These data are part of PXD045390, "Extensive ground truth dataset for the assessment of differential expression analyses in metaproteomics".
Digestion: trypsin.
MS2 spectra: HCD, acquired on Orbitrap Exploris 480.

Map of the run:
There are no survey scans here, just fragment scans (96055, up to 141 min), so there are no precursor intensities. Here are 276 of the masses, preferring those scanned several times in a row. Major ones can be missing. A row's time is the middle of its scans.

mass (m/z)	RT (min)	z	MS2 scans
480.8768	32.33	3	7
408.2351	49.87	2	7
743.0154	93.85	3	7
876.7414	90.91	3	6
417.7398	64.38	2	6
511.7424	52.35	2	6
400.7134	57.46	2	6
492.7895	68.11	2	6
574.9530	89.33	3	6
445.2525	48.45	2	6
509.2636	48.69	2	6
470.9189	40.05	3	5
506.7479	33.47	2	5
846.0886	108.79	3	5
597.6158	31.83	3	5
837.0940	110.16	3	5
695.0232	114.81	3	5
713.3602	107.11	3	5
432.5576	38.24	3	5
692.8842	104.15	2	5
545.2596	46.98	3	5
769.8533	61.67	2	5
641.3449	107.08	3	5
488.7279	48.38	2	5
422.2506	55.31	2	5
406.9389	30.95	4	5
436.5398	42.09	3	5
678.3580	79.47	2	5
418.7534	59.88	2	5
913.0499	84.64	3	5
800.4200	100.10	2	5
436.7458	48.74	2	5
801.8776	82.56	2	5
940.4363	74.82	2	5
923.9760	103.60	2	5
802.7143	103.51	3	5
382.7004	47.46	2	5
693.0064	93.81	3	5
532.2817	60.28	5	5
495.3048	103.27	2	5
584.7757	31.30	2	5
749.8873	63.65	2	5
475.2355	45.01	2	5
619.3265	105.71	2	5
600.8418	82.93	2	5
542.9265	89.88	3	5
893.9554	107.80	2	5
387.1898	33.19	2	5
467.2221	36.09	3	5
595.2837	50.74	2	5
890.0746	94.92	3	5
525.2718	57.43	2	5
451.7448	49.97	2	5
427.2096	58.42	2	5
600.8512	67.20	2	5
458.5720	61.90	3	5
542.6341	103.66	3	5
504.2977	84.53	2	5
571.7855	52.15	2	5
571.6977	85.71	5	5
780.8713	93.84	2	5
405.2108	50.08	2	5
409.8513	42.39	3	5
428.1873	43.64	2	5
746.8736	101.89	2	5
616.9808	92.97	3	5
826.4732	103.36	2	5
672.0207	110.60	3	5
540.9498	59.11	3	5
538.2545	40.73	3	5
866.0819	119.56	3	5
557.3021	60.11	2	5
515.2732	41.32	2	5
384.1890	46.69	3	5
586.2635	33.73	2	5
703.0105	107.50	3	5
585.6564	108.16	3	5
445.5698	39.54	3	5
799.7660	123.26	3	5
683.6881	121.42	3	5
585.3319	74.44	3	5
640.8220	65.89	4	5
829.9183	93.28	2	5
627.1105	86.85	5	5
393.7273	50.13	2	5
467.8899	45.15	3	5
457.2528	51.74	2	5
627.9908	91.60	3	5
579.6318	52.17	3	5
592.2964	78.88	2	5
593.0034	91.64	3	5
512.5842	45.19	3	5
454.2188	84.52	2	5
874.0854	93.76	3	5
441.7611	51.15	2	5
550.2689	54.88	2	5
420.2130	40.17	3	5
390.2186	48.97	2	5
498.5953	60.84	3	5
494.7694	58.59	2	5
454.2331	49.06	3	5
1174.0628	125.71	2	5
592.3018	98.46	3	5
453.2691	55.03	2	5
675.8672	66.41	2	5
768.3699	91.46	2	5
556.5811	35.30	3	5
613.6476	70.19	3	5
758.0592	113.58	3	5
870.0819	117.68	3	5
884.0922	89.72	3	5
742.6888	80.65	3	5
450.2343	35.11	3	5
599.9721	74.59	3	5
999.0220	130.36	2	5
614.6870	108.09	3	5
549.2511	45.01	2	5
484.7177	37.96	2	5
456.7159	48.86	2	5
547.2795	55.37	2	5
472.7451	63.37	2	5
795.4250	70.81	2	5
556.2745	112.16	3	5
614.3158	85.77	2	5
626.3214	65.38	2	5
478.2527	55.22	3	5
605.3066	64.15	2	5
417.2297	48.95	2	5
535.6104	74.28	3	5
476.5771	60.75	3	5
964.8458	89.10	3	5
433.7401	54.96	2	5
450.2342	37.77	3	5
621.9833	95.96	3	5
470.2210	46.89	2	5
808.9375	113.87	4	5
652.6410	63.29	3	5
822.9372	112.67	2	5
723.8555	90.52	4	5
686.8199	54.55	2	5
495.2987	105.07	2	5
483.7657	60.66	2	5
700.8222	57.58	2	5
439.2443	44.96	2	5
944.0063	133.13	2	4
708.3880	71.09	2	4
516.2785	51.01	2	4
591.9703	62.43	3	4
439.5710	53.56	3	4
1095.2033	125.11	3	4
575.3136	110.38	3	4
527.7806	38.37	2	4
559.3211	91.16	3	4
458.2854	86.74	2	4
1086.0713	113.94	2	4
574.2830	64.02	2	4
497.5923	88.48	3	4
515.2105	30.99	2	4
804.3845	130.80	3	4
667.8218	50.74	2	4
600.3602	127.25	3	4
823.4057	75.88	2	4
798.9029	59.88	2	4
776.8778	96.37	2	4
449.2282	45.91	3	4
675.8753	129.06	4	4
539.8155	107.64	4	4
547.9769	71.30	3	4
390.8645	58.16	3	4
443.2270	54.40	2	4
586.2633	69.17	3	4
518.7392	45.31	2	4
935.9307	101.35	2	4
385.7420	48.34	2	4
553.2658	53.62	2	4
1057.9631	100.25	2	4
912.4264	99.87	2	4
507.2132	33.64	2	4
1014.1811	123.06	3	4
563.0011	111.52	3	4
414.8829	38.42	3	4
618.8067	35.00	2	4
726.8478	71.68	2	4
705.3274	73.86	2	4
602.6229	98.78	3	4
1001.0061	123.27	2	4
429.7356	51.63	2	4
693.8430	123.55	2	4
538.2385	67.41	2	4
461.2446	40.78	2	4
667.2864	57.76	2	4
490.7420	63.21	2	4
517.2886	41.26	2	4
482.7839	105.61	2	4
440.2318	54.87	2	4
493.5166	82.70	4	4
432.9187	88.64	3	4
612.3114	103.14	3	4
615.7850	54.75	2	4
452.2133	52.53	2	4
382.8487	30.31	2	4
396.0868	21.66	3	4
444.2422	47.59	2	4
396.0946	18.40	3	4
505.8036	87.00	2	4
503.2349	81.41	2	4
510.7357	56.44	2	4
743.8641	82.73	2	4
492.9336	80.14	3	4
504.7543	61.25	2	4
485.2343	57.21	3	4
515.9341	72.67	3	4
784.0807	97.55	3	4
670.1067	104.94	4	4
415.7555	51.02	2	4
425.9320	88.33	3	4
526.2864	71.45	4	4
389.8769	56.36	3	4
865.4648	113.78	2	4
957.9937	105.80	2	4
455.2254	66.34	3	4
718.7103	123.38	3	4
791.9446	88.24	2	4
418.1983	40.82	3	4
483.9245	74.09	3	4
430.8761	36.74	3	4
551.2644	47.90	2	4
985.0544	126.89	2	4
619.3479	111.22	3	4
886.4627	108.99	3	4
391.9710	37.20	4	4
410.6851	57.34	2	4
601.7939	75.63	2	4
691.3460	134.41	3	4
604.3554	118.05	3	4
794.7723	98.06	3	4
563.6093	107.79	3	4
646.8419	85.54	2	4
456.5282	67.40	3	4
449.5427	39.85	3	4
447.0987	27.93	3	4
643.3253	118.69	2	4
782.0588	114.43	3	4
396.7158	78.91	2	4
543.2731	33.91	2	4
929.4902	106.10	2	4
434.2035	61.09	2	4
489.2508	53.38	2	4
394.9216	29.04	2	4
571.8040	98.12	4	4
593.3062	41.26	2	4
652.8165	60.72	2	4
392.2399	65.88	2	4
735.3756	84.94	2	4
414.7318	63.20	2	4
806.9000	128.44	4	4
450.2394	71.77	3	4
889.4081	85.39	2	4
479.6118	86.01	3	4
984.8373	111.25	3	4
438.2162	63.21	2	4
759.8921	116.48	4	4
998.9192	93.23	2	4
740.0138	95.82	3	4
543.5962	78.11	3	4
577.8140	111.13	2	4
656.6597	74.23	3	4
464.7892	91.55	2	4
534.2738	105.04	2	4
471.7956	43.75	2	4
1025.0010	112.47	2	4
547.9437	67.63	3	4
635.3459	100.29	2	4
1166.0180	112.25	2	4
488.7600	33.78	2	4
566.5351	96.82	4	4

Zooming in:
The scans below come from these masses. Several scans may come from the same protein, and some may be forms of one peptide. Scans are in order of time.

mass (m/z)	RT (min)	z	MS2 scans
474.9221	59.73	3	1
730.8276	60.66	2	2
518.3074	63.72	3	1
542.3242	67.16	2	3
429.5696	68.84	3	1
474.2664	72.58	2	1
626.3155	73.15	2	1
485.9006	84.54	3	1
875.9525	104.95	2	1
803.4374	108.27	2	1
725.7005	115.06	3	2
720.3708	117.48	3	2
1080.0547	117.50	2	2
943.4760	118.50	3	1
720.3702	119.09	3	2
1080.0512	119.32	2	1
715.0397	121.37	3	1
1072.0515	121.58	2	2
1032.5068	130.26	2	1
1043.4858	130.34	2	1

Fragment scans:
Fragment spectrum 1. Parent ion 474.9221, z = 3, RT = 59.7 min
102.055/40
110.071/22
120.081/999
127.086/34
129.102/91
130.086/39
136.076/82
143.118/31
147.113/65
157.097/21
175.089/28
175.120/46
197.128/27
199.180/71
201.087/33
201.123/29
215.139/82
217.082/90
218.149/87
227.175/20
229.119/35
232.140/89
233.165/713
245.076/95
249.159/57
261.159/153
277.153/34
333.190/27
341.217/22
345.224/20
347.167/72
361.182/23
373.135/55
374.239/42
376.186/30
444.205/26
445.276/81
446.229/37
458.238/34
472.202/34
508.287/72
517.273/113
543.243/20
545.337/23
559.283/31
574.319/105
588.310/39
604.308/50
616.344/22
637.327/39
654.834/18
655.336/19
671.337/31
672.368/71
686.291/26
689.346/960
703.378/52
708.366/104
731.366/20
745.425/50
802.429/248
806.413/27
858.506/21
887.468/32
Assigned peaks: -
Putative IDs: unknown
Part of the spectrum fits: FLDEAGVAK (2+, m/z 475.25): y1 = 147.113, y2 = 218.149, b2 = 261.159, y4 = 374.239, b3 = 376.186, y5 = 445.276, y6 = 574.319, y7 = 689.346, y8 = 802.429

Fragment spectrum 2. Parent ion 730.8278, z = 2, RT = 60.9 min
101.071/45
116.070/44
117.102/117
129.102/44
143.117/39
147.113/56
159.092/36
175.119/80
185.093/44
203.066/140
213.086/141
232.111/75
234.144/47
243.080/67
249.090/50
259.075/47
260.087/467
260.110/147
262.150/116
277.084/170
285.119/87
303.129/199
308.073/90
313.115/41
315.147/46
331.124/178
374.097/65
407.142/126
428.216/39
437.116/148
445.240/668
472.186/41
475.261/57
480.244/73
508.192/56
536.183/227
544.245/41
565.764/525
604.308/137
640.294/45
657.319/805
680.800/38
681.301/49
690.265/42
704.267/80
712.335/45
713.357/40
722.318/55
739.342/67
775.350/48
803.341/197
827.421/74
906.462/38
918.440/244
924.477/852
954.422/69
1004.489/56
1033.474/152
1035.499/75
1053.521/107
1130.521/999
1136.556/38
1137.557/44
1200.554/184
Assigned peaks: immonium Q = 101.071, immonium W = 159.092, y1 = 175.119, b2 = 203.066, b3 = 260.087, y2 = 262.150, a4 = 303.129, b4-H2O = 313.115, b4 = 331.124, y4 = 475.261, y9++ = 565.764, y5 = 604.308, y7 = 918.440, y8 = 1033.474, y9 = 1130.521
Putative IDs:
- SDGAPDWQENVSR: 99%
Protein: Lipase (RL3776, Q1MCR4, Rhizobium johnstonii)
Apparently also in the isolation window: VC[Carbamidomethyl]M[Oxidation]EPGIPDPNSK (2+, m/z 730.33): y1 = 147.113, y2 = 234.144, b3 = 407.142, y4 = 445.240, b4 = 536.183, y6 = 657.319, b7 = 803.341, y8 = 827.421, y9 = 924.477, y10 = 1053.521, y11 = 1200.554

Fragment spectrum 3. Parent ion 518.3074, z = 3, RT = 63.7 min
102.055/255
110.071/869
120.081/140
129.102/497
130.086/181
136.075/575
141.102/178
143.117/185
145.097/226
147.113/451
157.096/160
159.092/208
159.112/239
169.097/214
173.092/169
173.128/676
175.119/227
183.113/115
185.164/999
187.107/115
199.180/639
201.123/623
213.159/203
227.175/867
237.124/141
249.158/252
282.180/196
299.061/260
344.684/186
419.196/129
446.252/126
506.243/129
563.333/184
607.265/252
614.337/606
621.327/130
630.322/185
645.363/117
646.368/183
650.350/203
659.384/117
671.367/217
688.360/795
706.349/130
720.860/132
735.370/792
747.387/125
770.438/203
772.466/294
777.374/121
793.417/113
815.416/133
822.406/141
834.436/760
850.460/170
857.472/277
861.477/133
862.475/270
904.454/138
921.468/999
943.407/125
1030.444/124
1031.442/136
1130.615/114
Assigned peaks: immonium E = 102.055, y1-H2O = 129.102, y1-NH3 = 130.086, y1 = 147.113, a2 = 199.180, y2-NH3 = 201.123, b2 = 227.175, y12++ = 614.337, b13-H2O++ = 659.384, y7 = 772.466, y11 = 1130.615
Putative IDs:
- LLVPAGTEGVK[Carbamidomethyl]VNAK: 35%
Protein: Pyruvate dehydrogenase E1 component subunit beta (pdhB, Q1MH33, Rhizobium johnstonii), if the peptide is right

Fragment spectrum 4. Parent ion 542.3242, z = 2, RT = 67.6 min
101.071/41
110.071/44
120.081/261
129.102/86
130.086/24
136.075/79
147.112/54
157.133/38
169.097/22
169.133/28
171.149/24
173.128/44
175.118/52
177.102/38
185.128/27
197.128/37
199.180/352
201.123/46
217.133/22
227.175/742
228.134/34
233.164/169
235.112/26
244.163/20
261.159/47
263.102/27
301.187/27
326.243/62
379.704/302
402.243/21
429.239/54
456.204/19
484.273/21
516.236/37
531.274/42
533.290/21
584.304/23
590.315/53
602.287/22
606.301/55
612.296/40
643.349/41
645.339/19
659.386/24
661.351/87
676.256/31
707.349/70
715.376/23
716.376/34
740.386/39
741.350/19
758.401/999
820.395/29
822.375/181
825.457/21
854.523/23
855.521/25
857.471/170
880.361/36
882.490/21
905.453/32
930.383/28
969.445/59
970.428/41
Assigned peaks: y1-H2O = 129.102, y1-NH3 = 130.086, y1 = 147.112, int(PA) = 169.097, int(VP-CO) = 169.133, int(VP) = 197.128, a2 = 199.180, b2 = 227.175, b3 = 326.243, y8++ = 379.704, y9++ = 429.239, int(PAGTE) = 456.204, y5 = 533.290, y6 = 590.315, y7 = 661.351, y8-H2O = 740.386, y8 = 758.401, y9 = 857.471
Putative IDs:
- LLVPAGTEGVK: 99%
Protein: Pyruvate dehydrogenase E1 component subunit beta (pdhB, Q1MH33, Rhizobium johnstonii)
Apparently also in the isolation window: IFDTGGM[Oxidation]LGR (2+, m/z 541.77): y1 = 175.118, b2 = 261.159, y6 = 606.301, y7 = 707.349, y8 = 822.375, y9 = 969.445

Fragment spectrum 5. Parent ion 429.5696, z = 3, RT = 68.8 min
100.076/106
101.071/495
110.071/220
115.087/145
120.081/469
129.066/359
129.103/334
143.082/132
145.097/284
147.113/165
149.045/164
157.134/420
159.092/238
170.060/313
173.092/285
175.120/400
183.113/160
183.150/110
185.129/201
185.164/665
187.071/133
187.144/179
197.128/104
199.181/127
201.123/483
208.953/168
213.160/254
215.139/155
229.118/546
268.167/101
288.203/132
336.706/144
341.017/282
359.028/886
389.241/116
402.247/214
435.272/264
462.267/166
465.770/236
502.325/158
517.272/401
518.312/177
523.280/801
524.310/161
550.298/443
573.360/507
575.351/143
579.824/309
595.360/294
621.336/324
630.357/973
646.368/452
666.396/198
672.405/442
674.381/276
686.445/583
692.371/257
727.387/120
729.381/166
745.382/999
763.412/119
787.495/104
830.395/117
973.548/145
Assigned peaks: a2 = 101.071, immonium F = 120.081, b2 = 129.066, y1 = 175.120, y8++ = 465.770, y9++ = 523.280, y4 = 575.351, y10++ = 579.824, y6-NH3 = 729.381
Putative IDs:
- GAIDALGNRFPR: 85%
Protein: Abasic site processing protein (A4U53_30570, A0A179BEM3, Rhizobium leguminosarum)
Apparently also in the isolation window: AGGKPLAAADFLR (3+, m/z 429.58): y2 = 288.203, y3 = 435.272, y4 = 550.298, b7 = 595.360, y5 = 621.336, b8 = 666.396, y6 = 692.371, y7 = 763.412, y9 = 973.548

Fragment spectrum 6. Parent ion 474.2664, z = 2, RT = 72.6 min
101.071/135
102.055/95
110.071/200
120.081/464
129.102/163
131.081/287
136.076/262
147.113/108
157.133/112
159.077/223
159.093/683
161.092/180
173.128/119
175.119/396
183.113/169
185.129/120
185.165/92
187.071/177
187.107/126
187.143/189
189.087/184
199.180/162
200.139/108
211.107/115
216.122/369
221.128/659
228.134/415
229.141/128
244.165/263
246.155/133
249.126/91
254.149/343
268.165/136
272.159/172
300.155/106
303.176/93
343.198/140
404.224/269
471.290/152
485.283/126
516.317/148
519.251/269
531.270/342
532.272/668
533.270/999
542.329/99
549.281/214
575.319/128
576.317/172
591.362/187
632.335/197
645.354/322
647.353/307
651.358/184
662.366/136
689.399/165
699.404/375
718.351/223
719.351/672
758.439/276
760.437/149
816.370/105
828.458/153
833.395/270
Assigned peaks: immonium E = 102.055, a2 = 161.092, y1 = 175.119, b2 = 189.087, y4 = 516.317, y5 = 645.354, y6 = 758.439
Putative IDs:
- TSLEELVR as its M+1 isotope: 70%
Protein: Abasic site processing protein (A4U53_30570, A0A179BEM3, Rhizobium leguminosarum), if the peptide is right

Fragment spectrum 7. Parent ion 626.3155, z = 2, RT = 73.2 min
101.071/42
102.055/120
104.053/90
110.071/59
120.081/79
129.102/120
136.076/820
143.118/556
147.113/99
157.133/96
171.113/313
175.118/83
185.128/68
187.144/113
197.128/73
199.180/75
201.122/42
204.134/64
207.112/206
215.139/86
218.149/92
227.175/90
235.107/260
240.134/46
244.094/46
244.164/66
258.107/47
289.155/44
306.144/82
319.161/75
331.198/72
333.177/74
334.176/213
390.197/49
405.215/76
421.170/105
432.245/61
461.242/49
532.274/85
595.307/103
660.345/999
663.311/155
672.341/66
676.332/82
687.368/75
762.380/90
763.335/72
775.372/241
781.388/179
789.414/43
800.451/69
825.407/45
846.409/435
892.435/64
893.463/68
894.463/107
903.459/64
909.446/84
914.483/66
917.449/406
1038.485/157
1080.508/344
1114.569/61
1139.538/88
Assigned peaks: -
Putative IDs: none found
Part of the spectrum fits: LTEQWYVDAK (2+, m/z 626.81): y1 = 147.113, b2 = 215.139, y2 = 218.149, y3 = 333.177, y4 = 432.245, y5 = 595.307, y6 = 781.388, y7 = 909.446, y8 = 1038.485, y9 = 1139.538

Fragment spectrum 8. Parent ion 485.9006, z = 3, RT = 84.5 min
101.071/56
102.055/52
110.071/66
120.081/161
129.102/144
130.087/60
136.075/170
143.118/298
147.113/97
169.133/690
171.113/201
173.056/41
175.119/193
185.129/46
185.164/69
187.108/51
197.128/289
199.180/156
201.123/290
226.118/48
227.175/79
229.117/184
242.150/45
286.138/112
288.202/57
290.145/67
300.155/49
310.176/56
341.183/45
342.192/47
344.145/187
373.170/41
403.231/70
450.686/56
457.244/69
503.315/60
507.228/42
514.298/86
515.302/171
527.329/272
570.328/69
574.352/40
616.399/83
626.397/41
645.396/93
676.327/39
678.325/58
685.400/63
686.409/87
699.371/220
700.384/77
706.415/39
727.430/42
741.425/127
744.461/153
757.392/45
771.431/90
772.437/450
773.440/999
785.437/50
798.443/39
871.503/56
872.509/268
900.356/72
Assigned peaks: -
Putative IDs: unidentified

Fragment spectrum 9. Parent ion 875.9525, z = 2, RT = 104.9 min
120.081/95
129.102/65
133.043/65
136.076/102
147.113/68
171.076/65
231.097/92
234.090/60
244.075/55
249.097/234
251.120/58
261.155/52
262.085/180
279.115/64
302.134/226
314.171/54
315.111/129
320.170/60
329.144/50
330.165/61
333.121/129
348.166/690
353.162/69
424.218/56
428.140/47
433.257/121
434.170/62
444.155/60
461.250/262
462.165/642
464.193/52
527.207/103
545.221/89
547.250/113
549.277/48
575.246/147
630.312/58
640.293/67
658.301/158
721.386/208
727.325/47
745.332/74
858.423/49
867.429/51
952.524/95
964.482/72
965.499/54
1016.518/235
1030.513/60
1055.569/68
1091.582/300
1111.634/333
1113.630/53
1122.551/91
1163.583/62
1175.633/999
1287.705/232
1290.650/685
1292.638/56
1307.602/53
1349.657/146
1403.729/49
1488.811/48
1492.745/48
Assigned peaks: y1-H2O = 129.102, immonium Y = 136.076, y1 = 147.113, b2 = 249.097, y3 = 261.155, a3 = 320.170, b3 = 348.166, y4 = 424.218, a4 = 433.257, b4 = 461.250, y7 = 721.386, precursor-NH3++ = 867.429, y9 = 964.482, b10 = 1030.513, y11 = 1122.551, y13 = 1290.650, y14 = 1403.729
Putative IDs:
- [Gln->pyro-Glu]-QHVLPAGTGWPSIYGGK: 70%
- [Gln->pyro-Glu]-QHVLPAGTGWPSLYGGK: 25%
The sequence fits with Ile and with Leu.
Protein: Lipase (RL3776, Q1MCR4, Rhizobium johnstonii)
Apparently also in the isolation window: C[Carbamidomethyl]TAEIPLTDAM[Oxidation]IASLK (2+, m/z 875.44): b2 = 262.085, b3 = 333.121, b4 = 462.165, b5 = 575.246, y9 = 965.499, y11 = 1175.633

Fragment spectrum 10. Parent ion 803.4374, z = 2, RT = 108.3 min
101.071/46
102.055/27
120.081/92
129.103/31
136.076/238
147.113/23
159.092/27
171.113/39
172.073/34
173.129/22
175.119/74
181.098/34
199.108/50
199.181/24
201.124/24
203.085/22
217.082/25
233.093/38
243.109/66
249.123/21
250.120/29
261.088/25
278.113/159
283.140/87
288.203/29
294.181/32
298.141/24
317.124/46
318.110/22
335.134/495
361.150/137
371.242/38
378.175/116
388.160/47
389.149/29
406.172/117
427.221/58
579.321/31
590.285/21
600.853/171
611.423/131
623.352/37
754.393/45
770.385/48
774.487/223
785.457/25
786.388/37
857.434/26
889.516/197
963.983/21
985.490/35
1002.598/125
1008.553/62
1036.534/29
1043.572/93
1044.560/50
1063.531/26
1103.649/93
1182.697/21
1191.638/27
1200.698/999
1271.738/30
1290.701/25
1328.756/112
Assigned peaks: immonium Y = 136.076, int(PT-CO) = 171.113, int(NG) = 172.073, y1 = 175.119, int(PT-H2O) = 181.098, int(PT) = 199.108, int(NGA) = 243.109, a2 = 250.120, b2-NH3 = 261.088, b2 = 278.113, y2 = 288.203, b3-H2O = 317.124, b3-NH3 = 318.110, b3 = 335.134, a4 = 378.175, b4-H2O = 388.160, b4-NH3 = 389.149, b4 = 406.172, int(PTLD) = 427.221, int(PTLDY) = 590.285, y10++ = 600.853, y5 = 611.423, y6 = 774.487, y7 = 889.516, y8 = 1002.598, y9 = 1103.649, y10-H2O = 1182.697, y10 = 1200.698, y11 = 1271.738, y12 = 1328.756
Putative IDs:
- YNGAPTLDYPIIIR: 99%
Protein: Abasic site processing protein (A4U53_30570, A0A179BEM3, Rhizobium leguminosarum)

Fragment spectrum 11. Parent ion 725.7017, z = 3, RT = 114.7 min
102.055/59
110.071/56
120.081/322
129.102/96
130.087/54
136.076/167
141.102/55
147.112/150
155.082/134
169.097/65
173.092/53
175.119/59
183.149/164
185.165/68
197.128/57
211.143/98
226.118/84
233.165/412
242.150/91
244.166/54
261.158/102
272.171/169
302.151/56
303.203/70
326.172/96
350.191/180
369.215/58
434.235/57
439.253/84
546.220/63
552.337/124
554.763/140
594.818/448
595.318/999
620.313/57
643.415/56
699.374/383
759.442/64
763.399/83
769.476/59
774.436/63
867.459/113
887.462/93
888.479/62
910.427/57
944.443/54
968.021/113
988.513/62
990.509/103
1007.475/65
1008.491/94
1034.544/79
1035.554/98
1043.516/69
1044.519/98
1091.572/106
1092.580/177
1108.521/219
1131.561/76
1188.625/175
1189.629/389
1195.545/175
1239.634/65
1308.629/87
Assigned peaks: immonium E = 102.055, y1-H2O = 129.102, y1-NH3 = 130.087, y1 = 147.112, a2 = 183.149, b2 = 211.143, b3 = 326.172, int(PALS) = 369.215, b4 = 439.253, b5 = 552.337, y10++ = 554.763, b6 = 699.374, b8 = 867.459, y8 = 910.427, y10-CH4SO = 1044.519, y10 = 1108.521, y11 = 1195.545, y12 = 1308.629
Putative IDs:
- PIDILM[Oxidation]PALSPTM[Oxidation]EEGTLSK: 99%
Protein: Pyruvate dehydrogenase E1 component subunit beta (pdhB, Q1MH33, Rhizobium johnstonii)
Apparently also in the isolation window: FIPGFEDQLVGVK (2+, m/z 724.89): b2 = 261.158, y3 = 303.203, y6 = 643.415, y9 = 1034.544, y10 = 1091.572, y11 = 1188.625

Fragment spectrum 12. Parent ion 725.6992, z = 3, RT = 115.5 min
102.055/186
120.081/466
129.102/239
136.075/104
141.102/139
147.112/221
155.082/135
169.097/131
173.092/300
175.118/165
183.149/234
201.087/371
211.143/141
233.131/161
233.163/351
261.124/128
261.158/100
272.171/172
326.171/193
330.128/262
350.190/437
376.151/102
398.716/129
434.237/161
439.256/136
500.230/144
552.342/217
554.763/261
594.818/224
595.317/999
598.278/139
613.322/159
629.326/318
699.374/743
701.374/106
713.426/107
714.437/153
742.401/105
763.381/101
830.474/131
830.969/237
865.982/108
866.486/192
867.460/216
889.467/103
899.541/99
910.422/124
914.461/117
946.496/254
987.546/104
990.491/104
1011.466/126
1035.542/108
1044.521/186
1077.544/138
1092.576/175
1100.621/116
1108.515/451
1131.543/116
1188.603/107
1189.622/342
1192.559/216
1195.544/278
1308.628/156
The same precursor as scan 11. The peaks in common include that scan's b6, b8, y1, y8, y10, y10++, y11 and y12.
Assigned peaks: immonium E = 102.055, y1-H2O = 129.102, y1 = 147.112, a2 = 183.149, b2 = 211.143, b3 = 326.171, b4 = 439.256, b5 = 552.342, y10++ = 554.763, y11++ = 598.278, b6 = 699.374, y7 = 763.381, b8 = 867.460, y8 = 910.422, y9 = 1011.466, y10-CH4SO = 1044.521, y10 = 1108.515, y11 = 1195.544, y12 = 1308.628
Putative IDs:
- PIDILM[Oxidation]PALSPTM[Oxidation]EEGTLSK: 99%
Protein: Pyruvate dehydrogenase E1 component subunit beta (pdhB, Q1MH33, Rhizobium johnstonii)

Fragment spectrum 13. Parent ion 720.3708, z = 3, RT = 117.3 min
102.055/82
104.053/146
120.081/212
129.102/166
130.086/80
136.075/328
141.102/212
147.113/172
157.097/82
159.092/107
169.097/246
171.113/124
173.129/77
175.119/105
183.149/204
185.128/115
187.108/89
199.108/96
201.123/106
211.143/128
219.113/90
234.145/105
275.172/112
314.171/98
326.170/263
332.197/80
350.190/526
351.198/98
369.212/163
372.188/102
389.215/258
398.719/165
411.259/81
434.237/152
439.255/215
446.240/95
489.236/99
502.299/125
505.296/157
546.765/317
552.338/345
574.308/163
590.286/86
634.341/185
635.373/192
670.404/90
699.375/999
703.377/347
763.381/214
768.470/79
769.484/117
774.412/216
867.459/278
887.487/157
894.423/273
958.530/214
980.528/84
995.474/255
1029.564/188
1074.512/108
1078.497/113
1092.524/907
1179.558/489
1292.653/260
Relative to scan 12, this peptide measures about 15.99 Da lighter. Recurring here: that scan's b2, b3, b4, b5, b6, b8, y1 and y7. Shifted by that mass, divided by the ion's charge: that scan's y8 to 894.423, y9 to 995.474, y10 to 1092.524, y10++ to 546.765, y11 to 1179.558.
Assigned peaks: immonium E = 102.055, immonium M = 104.053, y1-H2O = 129.102, y1-NH3 = 130.086, int(PA-CO) = 141.102, y1 = 147.113, int(PA) = 169.097, int(PT-CO) = 171.113, int(LS-CO) = 173.129, a2 = 183.149, int(AL) = 185.128, int(PT) = 199.108, int(LS) = 201.123, b2 = 211.143, y2 = 234.145, b3 = 326.170, int(PALS) = 369.212, a4 = 411.259, b4 = 439.255, y9-H2O++ = 489.236, y5 = 505.296, y10++ = 546.765, b5 = 552.338, y11++ = 590.286, y6 = 634.341, b6-CH4SO = 635.373, b6 = 699.375, y7 = 763.381, b8 = 867.459, y8 = 894.423, y9 = 995.474, y10-H2O = 1074.512, y10 = 1092.524, y11 = 1179.558
Putative IDs:
- PIDILM[Oxidation]PALSPTMEEGTLSK: 99%
Protein: Pyruvate dehydrogenase E1 component subunit beta (pdhB, Q1MH33, Rhizobium johnstonii)

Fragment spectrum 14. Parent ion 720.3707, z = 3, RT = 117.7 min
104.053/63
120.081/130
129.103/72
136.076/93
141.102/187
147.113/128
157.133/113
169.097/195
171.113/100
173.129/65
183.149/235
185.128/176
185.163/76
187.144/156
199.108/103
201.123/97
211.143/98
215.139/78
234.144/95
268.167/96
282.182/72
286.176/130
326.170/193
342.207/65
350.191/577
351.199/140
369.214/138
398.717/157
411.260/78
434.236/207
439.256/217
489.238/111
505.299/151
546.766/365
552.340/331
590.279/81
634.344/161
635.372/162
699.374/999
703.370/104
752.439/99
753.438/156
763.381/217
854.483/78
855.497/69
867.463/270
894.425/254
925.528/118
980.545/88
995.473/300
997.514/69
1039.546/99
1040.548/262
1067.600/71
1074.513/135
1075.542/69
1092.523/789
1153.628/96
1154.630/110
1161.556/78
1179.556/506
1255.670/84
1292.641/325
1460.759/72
The same precursor as scan 13 and at about the same time. The peaks in common include scan 13's y6, y7, y8, y9, y10, y10++, y11 and y11++.
Assigned peaks: immonium M = 104.053, y1-H2O = 129.103, int(PA-CO) = 141.102, y1 = 147.113, int(AL-CO) = 157.133, int(PA) = 169.097, int(PT-CO) = 171.113, int(LS-CO) = 173.129, a2 = 183.149, int(AL) = 185.128, int(TL-CO) = 187.144, int(PT) = 199.108, int(LS) = 201.123, b2 = 211.143, int(TL) = 215.139, y2 = 234.144, int(PAL) = 282.182, b3 = 326.170, int(PALS) = 369.214, a4 = 411.260, b4 = 439.256, y9-H2O++ = 489.238, y5 = 505.299, y10++ = 546.766, b5 = 552.340, y11++ = 590.279, y6 = 634.344, b6-CH4SO = 635.372, b6 = 699.374, y7 = 763.381, b8 = 867.463, y8 = 894.425, b9 = 980.545, y9 = 995.473, y10-H2O = 1074.513, y10 = 1092.523, y11-H2O = 1161.556, y11 = 1179.556, y12 = 1292.641
Putative IDs:
- PIDILM[Oxidation]PALSPTMEEGTLSK: 99%
Protein: Pyruvate dehydrogenase E1 component subunit beta (pdhB, Q1MH33, Rhizobium johnstonii)

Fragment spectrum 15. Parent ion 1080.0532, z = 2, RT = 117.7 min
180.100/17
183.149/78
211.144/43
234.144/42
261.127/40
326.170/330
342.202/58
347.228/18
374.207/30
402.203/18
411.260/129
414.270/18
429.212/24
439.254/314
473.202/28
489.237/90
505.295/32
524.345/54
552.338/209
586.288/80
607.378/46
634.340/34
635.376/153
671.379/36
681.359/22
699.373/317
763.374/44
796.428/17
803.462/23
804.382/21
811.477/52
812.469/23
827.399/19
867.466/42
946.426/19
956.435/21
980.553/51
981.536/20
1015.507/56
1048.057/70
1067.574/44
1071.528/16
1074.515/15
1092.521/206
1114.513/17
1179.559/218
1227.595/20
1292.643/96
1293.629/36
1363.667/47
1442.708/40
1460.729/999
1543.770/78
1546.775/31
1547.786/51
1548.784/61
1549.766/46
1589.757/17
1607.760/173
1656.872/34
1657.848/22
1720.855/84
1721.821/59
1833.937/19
Same neutral mass as scan 13, at another charge and at about the same time. The peaks in common include that scan's b6, b8, y2, y5, y6, y7, y10 and y11.
Assigned peaks: a2 = 183.149, b2 = 211.144, y2 = 234.144, int(LM[Oxidation]) = 261.127, b3 = 326.170, int(IDI) = 342.202, y3 = 347.228, int(ILM[Oxidation]) = 374.207, a4 = 411.260, int(LM[Oxidation]PA) = 429.212, b4 = 439.254, int(DILM[Oxidation]) = 489.237, y5 = 505.295, a5 = 524.345, b5 = 552.338, y6 = 634.340, b6-CH4SO = 635.376, a6 = 671.379, b6-H2O = 681.359, b6 = 699.373, y7 = 763.374, b7 = 796.428, b8-CH4SO = 803.462, y15++ = 804.382, b8 = 867.466, b9 = 980.553, precursor-CH4SO++ = 1048.057, b10 = 1067.574, precursor-NH3++ = 1071.528, y10-H2O = 1074.515, y10 = 1092.521, y11 = 1179.559, y12 = 1292.643, y13 = 1363.667, y14-H2O = 1442.708, y14 = 1460.729, y15-CH4SO = 1543.770, y15-H2O = 1589.757, y15 = 1607.760, y16 = 1720.855, y17 = 1833.937
Putative IDs:
- PIDILM[Oxidation]PALSPTMEEGTLSK: 99%
Protein: Pyruvate dehydrogenase E1 component subunit beta (pdhB, Q1MH33, Rhizobium johnstonii)

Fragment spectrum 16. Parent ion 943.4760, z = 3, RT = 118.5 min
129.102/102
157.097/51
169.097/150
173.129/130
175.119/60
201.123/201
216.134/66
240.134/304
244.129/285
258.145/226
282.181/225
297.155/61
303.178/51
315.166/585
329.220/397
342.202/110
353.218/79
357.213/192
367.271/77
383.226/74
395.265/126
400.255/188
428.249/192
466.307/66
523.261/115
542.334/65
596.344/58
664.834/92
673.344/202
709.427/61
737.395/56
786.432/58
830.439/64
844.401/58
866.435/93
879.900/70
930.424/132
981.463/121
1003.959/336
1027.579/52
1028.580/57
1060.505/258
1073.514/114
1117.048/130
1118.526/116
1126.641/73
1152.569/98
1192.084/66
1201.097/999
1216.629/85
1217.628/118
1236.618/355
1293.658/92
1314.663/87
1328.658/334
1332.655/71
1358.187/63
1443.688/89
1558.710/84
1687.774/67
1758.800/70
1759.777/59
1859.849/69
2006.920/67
Assigned peaks: int(GV-CO) = 129.102, int(GV) = 157.097, int(AP) = 169.097, a2 = 173.129, y1 = 175.119, b2 = 201.123, b3-H2O = 240.134, int(SGV) = 244.129, b3 = 258.145, int(PAL) = 282.181, y3 = 303.178, int(SGVA) = 315.166, a4 = 329.220, int(APAL) = 353.218, b4 = 357.213, int(PALI) = 395.265, a5 = 400.255, b5 = 428.249, y5 = 523.261, int(PALIF) = 542.334, b7 = 596.344, y12++ = 664.834, b8 = 709.427, y7 = 737.395, y8 = 866.435, y16++ = 879.900, y17++ = 930.424, y9 = 981.463, y18++ = 1003.959, y19++ = 1060.505, y20++ = 1117.048, y10 = 1118.526, y21++ = 1152.569, y22-H2O++ = 1192.084, y22++ = 1201.097, y23++ = 1236.618, y25++ = 1314.663, y12 = 1328.658, y26++ = 1358.187, y13 = 1443.688, y14 = 1558.710, y15 = 1687.774, y16 = 1758.800, y17 = 1859.849, y18 = 2006.920
Putative IDs:
- ISGVAPALIFTAEDDPLHDETIGYGAR: 70%
- LSGVAPALLFTAEDDPLHDETLGYGAR: 25%
The sequence fits with Ile and with Leu.
Protein: Lipase (RL3776, Q1MCR4, Rhizobium johnstonii)

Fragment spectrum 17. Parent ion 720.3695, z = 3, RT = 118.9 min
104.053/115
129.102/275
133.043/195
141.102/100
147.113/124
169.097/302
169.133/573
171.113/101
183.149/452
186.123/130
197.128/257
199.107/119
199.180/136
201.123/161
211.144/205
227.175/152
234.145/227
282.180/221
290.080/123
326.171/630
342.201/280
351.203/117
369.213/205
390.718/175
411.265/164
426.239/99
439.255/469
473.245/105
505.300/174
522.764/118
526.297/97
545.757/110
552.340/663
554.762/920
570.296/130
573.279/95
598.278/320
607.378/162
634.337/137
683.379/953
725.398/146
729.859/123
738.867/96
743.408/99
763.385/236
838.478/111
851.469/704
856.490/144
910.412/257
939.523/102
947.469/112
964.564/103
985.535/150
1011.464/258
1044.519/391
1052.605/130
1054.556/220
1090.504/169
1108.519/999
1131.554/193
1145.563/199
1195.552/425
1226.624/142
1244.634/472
Same precursor as scan 14. A modification may sit on another residue here, which would move the fragments between the two sites. The peaks in common include scan 14's b3, b4, b5, y1, y2, y5, y6 and y7.
Assigned peaks: immonium M = 104.053, y1-H2O = 129.102, int(PA-CO) = 141.102, y1 = 147.113, int(PA) = 169.097, int(PT-CO) = 171.113, a2 = 183.149, int(PT) = 199.107, int(IL-CO) = 199.180, int(LS) = 201.123, b2 = 211.144, int(IL) = 227.175, y2 = 234.145, int(PAL) = 282.180, b3 = 326.171, int(IDI) = 342.201, int(PALS) = 369.213, b4 = 439.255, int(DILM) = 473.245, y5 = 505.300, y10-CH4SO++ = 522.764, y10-H2O++ = 545.757, b5 = 552.340, y10++ = 554.762, y11++ = 598.278, y6 = 634.337, b6 = 683.379, y14-H2O++ = 729.859, y14++ = 738.867, y7 = 763.385, b8 = 851.469, y8 = 910.412, y9-CH4SO = 947.469, y9 = 1011.464, y10-CH4SO = 1044.519, y10-H2O = 1090.504, y10 = 1108.519, y11-CH4SO = 1131.554, y11 = 1195.552, y12-CH4SO = 1244.634
Putative IDs:
- PIDILMPALSPTM[Oxidation]EEGTLSK: 99%
Protein: Pyruvate dehydrogenase E1 component subunit beta (pdhB, Q1MH33, Rhizobium johnstonii)

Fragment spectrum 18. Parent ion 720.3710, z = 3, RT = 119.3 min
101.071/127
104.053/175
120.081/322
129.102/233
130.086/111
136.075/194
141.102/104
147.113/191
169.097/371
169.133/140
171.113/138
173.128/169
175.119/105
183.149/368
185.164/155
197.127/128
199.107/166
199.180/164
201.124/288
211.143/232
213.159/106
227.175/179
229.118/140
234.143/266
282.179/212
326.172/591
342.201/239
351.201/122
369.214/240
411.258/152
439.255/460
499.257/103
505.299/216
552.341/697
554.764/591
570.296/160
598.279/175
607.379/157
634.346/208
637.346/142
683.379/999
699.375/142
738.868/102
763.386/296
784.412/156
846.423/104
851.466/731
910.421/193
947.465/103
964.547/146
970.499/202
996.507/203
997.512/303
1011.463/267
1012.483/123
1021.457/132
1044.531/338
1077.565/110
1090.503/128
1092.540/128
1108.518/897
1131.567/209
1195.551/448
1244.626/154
Same precursor as scan 13, but 2 min later. A modification may sit on another residue here, which would move the fragments between the two sites. Shared peaks include scan 13's b3, b4, b5, y1, y2, y5, y6 and y7.
Assigned peaks: immonium M = 104.053, y1-H2O = 129.102, y1-NH3 = 130.086, int(PA-CO) = 141.102, y1 = 147.113, int(PA) = 169.097, int(PT-CO) = 171.113, int(LS-CO) = 173.128, a2 = 183.149, int(PT) = 199.107, int(IL-CO) = 199.180, int(LS) = 201.124, b2 = 211.143, int(IL) = 227.175, int(ID) = 229.118, y2 = 234.143, int(PAL) = 282.179, b3 = 326.172, int(IDI) = 342.201, int(PALS) = 369.214, a4 = 411.258, b4 = 439.255, y5 = 505.299, b5 = 552.341, y10++ = 554.764, y11++ = 598.279, y6 = 634.346, b6 = 683.379, y14++ = 738.868, y7 = 763.386, y8-CH4SO = 846.423, b8 = 851.466, y8 = 910.421, y9-CH4SO = 947.465, b9 = 964.547, y9 = 1011.463, y10-H2O = 1090.503, y10 = 1108.518, y11 = 1195.551
Putative IDs:
- PIDILMPALSPTM[Oxidation]EEGTLSK: 99%
Protein: Pyruvate dehydrogenase E1 component subunit beta (pdhB, Q1MH33, Rhizobium johnstonii)

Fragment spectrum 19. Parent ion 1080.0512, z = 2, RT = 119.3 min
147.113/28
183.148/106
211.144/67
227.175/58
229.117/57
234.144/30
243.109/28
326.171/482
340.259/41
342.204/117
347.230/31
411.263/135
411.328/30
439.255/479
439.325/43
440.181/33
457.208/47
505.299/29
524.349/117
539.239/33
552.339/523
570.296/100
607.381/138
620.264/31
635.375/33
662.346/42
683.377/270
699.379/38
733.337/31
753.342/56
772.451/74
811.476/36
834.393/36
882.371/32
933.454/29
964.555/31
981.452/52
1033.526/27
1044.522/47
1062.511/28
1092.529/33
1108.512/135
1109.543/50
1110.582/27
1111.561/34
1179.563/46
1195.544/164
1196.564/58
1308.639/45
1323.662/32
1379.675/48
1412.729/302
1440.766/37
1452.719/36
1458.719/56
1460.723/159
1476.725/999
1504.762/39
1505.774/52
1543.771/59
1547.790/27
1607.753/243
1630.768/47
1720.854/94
Same neutral mass as scan 17, at another charge and at about the same time. The peaks in common include scan 17's b4, b5, b6, y1, y2, y5, y10 and y11.
Assigned peaks: y1 = 147.113, a2 = 183.148, b2 = 211.144, int(IL) = 227.175, int(ID) = 229.117, y2 = 234.144, b3 = 326.171, int(IDI) = 342.204, y3 = 347.230, a4 = 411.263, b4 = 439.255, y5 = 505.299, b5 = 552.339, b6 = 683.377, b9 = 964.555, y10-CH4SO = 1044.522, y10 = 1108.512, y11 = 1195.544, y12 = 1308.639, y13 = 1379.675, y14-CH4SO = 1412.729, y14-H2O = 1458.719, y14 = 1476.725, y15-CH4SO = 1543.771, y15 = 1607.753, y16 = 1720.854
Putative IDs:
- PIDILMPALSPTM[Oxidation]EEGTLSK: 99%
Protein: Pyruvate dehydrogenase E1 component subunit beta (pdhB, Q1MH33, Rhizobium johnstonii)

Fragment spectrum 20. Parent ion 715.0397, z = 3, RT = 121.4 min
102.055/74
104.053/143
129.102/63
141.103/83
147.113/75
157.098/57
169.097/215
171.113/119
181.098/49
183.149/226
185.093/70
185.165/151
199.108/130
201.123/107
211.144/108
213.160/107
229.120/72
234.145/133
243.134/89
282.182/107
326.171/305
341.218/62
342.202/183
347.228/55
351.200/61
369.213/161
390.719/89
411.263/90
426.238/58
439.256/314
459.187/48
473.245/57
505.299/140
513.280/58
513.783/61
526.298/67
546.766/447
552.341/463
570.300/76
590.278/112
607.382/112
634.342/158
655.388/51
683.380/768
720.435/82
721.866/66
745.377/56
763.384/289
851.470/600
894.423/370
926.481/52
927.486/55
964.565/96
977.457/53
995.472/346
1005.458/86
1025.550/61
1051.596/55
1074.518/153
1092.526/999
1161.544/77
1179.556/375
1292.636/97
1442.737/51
Against scan 17, the neutral mass is about 15.99 Da lighter. The peaks in common include scan 17's b5, b6, b8, y1, y2, y5, y6 and y7. Shifted by that mass, divided by the ion's charge: that scan's y8 to 894.423, y9 to 995.472, y10 to 1092.526, y10++ to 546.766, y11 to 1179.556.
Assigned peaks: immonium E = 102.055, immonium M = 104.053, y1-H2O = 129.102, int(PA-CO) = 141.103, y1 = 147.113, int(SP-CO) = 157.098, int(PA) = 169.097, int(PT-CO) = 171.113, int(PT-H2O) = 181.098, a2 = 183.149, int(SP) = 185.093, int(PT) = 199.108, int(LS) = 201.123, b2 = 211.144, int(ID) = 229.120, y2 = 234.145, int(PAL) = 282.182, b3 = 326.171, int(IDI) = 342.202, y3 = 347.228, int(PALS) = 369.213, a4 = 411.263, b4 = 439.256, int(DILM) = 473.245, y5 = 505.299, y10++ = 546.766, b5 = 552.341, y11++ = 590.278, y6 = 634.342, a6 = 655.388, b6 = 683.380, y14-H2O++ = 721.866, y7-H2O = 745.377, y7 = 763.384, b8 = 851.470, y8 = 894.423, y9-H2O = 977.457, y9 = 995.472, b10 = 1051.596, y10-H2O = 1074.518, y10 = 1092.526, y11-H2O = 1161.544, y11 = 1179.556, y12 = 1292.636
Putative IDs:
- PIDILMPALSPTMEEGTLSK: 99%
Protein: Pyruvate dehydrogenase E1 component subunit beta (pdhB, Q1MH33, Rhizobium johnstonii)

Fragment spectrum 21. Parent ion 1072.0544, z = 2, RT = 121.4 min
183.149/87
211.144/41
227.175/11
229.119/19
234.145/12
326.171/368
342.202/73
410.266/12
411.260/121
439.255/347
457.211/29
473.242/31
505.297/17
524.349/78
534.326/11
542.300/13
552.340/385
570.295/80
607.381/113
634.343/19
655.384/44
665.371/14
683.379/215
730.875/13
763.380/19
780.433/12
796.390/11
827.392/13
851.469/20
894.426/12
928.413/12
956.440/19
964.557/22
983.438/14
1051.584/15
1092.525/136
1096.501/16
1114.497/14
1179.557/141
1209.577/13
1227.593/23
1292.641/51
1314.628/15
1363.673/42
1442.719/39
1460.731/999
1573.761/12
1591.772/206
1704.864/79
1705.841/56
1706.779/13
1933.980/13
Same neutral mass as scan 20, at another charge and at about the same time. Recurring here: that scan's y2, y5, y6, y7, y8, y10, y11 and y12.
Assigned peaks: a2 = 183.149, b2 = 211.144, int(IL) = 227.175, int(ID) = 229.119, y2 = 234.145, b3 = 326.171, int(IDI) = 342.202, a4 = 411.260, b4 = 439.255, int(DILM) = 473.242, y5 = 505.297, a5 = 524.349, b5-H2O = 534.326, b5 = 552.340, y6 = 634.343, a6 = 655.384, b6-H2O = 665.371, b6 = 683.379, y14++ = 730.875, y7 = 763.380, b7 = 780.433, y15++ = 796.390, b8 = 851.469, y8 = 894.426, b9 = 964.557, b10 = 1051.584, y10 = 1092.525, y11 = 1179.557, y12 = 1292.641, y13 = 1363.673, y14-H2O = 1442.719, y14 = 1460.731, y15-H2O = 1573.761, y15 = 1591.772, y16 = 1704.864
Putative IDs:
- PIDILMPALSPTMEEGTLSK: 99%
Protein: Pyruvate dehydrogenase E1 component subunit beta (pdhB, Q1MH33, Rhizobium johnstonii)

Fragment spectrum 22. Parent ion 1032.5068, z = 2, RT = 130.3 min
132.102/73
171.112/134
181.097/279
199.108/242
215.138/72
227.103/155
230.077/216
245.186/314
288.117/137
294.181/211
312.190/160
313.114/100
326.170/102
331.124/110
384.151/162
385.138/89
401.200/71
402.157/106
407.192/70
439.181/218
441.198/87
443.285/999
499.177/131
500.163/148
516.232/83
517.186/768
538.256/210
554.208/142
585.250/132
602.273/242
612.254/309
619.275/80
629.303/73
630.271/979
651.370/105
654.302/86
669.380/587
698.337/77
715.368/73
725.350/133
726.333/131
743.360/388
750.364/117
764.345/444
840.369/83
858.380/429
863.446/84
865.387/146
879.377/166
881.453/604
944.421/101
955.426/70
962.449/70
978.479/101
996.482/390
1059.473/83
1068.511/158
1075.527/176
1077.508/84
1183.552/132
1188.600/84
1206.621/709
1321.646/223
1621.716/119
Assigned peaks: y1 = 132.102, int(PT-CO) = 171.112, int(PT-H2O) = 181.097, int(PT) = 199.108, int(TL) = 215.138, int(PE) = 227.103, b2 = 230.077, y2 = 245.186, int(DTA) = 288.117, int(PTL-H2O) = 294.181, int(PTL) = 312.190, b3-H2O = 313.114, int(IDP) = 326.170, b3 = 331.124, b4-H2O = 384.151, b4-NH3 = 385.138, int(TADI) = 401.200, b4 = 402.157, int(PDPE) = 439.181, int(DPID) = 441.198, y4 = 443.285, b5-H2O = 499.177, b5-NH3 = 500.163, b5 = 517.186, a6 = 602.273, b6-H2O = 612.254, b6 = 630.271, y6-H2O = 651.370, y6 = 669.380, b7-H2O = 725.350, b7-NH3 = 726.333, b7 = 743.360, b8-H2O = 840.369, b8 = 858.380, y8-H2O = 863.446, y8 = 881.453, b9 = 955.426, y9-H2O = 978.479, y9 = 996.482, b10 = 1068.511, b11 = 1183.552, y11-H2O = 1188.600, y11 = 1206.621, y12 = 1321.646, b15 = 1621.716
Putative IDs:
- NDTADIIDPIDPDPEPTLI: 50%
- NDTADILDPIDPDPEPTLI: 50%
The sequence fits with Ile and with Leu.
Protein: Abasic site processing protein (A4U53_30570, A0A179BEM3, Rhizobium leguminosarum)

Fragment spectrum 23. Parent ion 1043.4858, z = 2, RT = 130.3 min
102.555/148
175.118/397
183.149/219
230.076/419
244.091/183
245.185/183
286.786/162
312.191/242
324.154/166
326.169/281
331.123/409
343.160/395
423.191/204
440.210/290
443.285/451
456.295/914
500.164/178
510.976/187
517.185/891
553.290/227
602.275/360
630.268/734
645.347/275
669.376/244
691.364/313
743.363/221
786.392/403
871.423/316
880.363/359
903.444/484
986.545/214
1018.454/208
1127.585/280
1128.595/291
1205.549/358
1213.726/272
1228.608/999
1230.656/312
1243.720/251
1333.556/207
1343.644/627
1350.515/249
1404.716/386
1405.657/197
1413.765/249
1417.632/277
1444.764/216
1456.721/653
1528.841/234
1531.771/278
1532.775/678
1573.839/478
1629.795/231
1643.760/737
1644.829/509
Assigned peaks: b2 = 230.076, y2 = 245.185, int(PTL) = 312.191, int(PEP) = 324.154, int(IDP) = 326.169, b3 = 331.123, y4 = 443.285, b5-NH3 = 500.164, b5 = 517.185, a6 = 602.275, b6 = 630.268, y6 = 669.376, b7 = 743.363, y8 = 903.444, y9 = 1018.454, y11 = 1228.608, y12 = 1343.644, b13 = 1417.632, y13 = 1456.721
Putative IDs:
- NDTADIIDPIDPDPEPTLI plus a sodium ion in place of a proton (+21.982 Da), site not determined: 45%
- NDTADILDPIDPDPEPTLI + a sodium ion in place of a proton (+21.982 Da) (site open): 45%
The sequence fits with Ile and with Leu.
Protein: Abasic site processing protein (A4U53_30570, A0A179BEM3, Rhizobium leguminosarum)

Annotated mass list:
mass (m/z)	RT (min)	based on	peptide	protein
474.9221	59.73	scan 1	unlabelled	-
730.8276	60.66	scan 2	SDGAPDWQENVSR	Lipase (Q1MCR4)
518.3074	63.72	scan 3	LLVPAGTEGVK[Carbamidomethyl]VNAK (only a guess)	pdhB, if the peptide is right
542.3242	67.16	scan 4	LLVPAGTEGVK	pdhB
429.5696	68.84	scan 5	GAIDALGNRFPR	Abasic site processing protein (A0A179BEM3)
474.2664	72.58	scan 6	TSLEELVR as its M+1 isotope (uncertain)	Abasic site processing protein (A0A179BEM3), if the peptide is right
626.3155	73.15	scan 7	unlabelled	-
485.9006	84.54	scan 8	unlabelled	-
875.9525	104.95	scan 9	[Gln->pyro-Glu]-QHVLPAGTGWPSIYGGK (I or L uncertain)	Lipase (Q1MCR4)
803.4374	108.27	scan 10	YNGAPTLDYPIIIR	Abasic site processing protein (A0A179BEM3)
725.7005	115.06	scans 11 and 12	PIDILM[Oxidation]PALSPTM[Oxidation]EEGTLSK	pdhB
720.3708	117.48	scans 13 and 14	PIDILM[Oxidation]PALSPTMEEGTLSK	pdhB
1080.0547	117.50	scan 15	PIDILM[Oxidation]PALSPTMEEGTLSK	pdhB
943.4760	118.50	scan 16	ISGVAPALIFTAEDDPLHDETIGYGAR (I or L uncertain)	Lipase (Q1MCR4)
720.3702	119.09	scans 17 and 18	PIDILMPALSPTM[Oxidation]EEGTLSK	pdhB
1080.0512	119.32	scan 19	PIDILMPALSPTM[Oxidation]EEGTLSK	pdhB
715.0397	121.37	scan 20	PIDILMPALSPTMEEGTLSK	pdhB
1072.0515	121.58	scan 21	PIDILMPALSPTMEEGTLSK	pdhB
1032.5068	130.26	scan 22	NDTADIIDPIDPDPEPTLI (I or L uncertain)	Abasic site processing protein (A0A179BEM3)
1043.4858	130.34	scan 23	NDTADIIDPIDPDPEPTLI with a sodium ion in place of a proton (+21.982 Da); the site is not settled (I or L uncertain)	Abasic site processing protein (A0A179BEM3)

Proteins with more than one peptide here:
- Scans 2, 9 and 16: 3 peptides of Lipase (RL3776, Q1MCR4, Rhizobium johnstonii). These scans cover residues 236-262 and 272-301 of its 317 residues.
- Scans 4, 11, 12, 13, 14, 15, 17, 18, 19, 20 and 21: 2 peptides of Pyruvate dehydrogenase E1 component subunit beta (pdhB, Q1MH33, Rhizobium johnstonii). These scans cover residues 2-21 and 59-69 of its 463 residues. Scan 3 may belong here too.
- Scans 5, 10, 22 and 23: 3 peptides of Abasic site processing protein (A4U53_30570, A0A179BEM3, Rhizobium leguminosarum). These scans cover residues 24-49 and 221-239 of its 239 residues. Scan 6 may belong here too.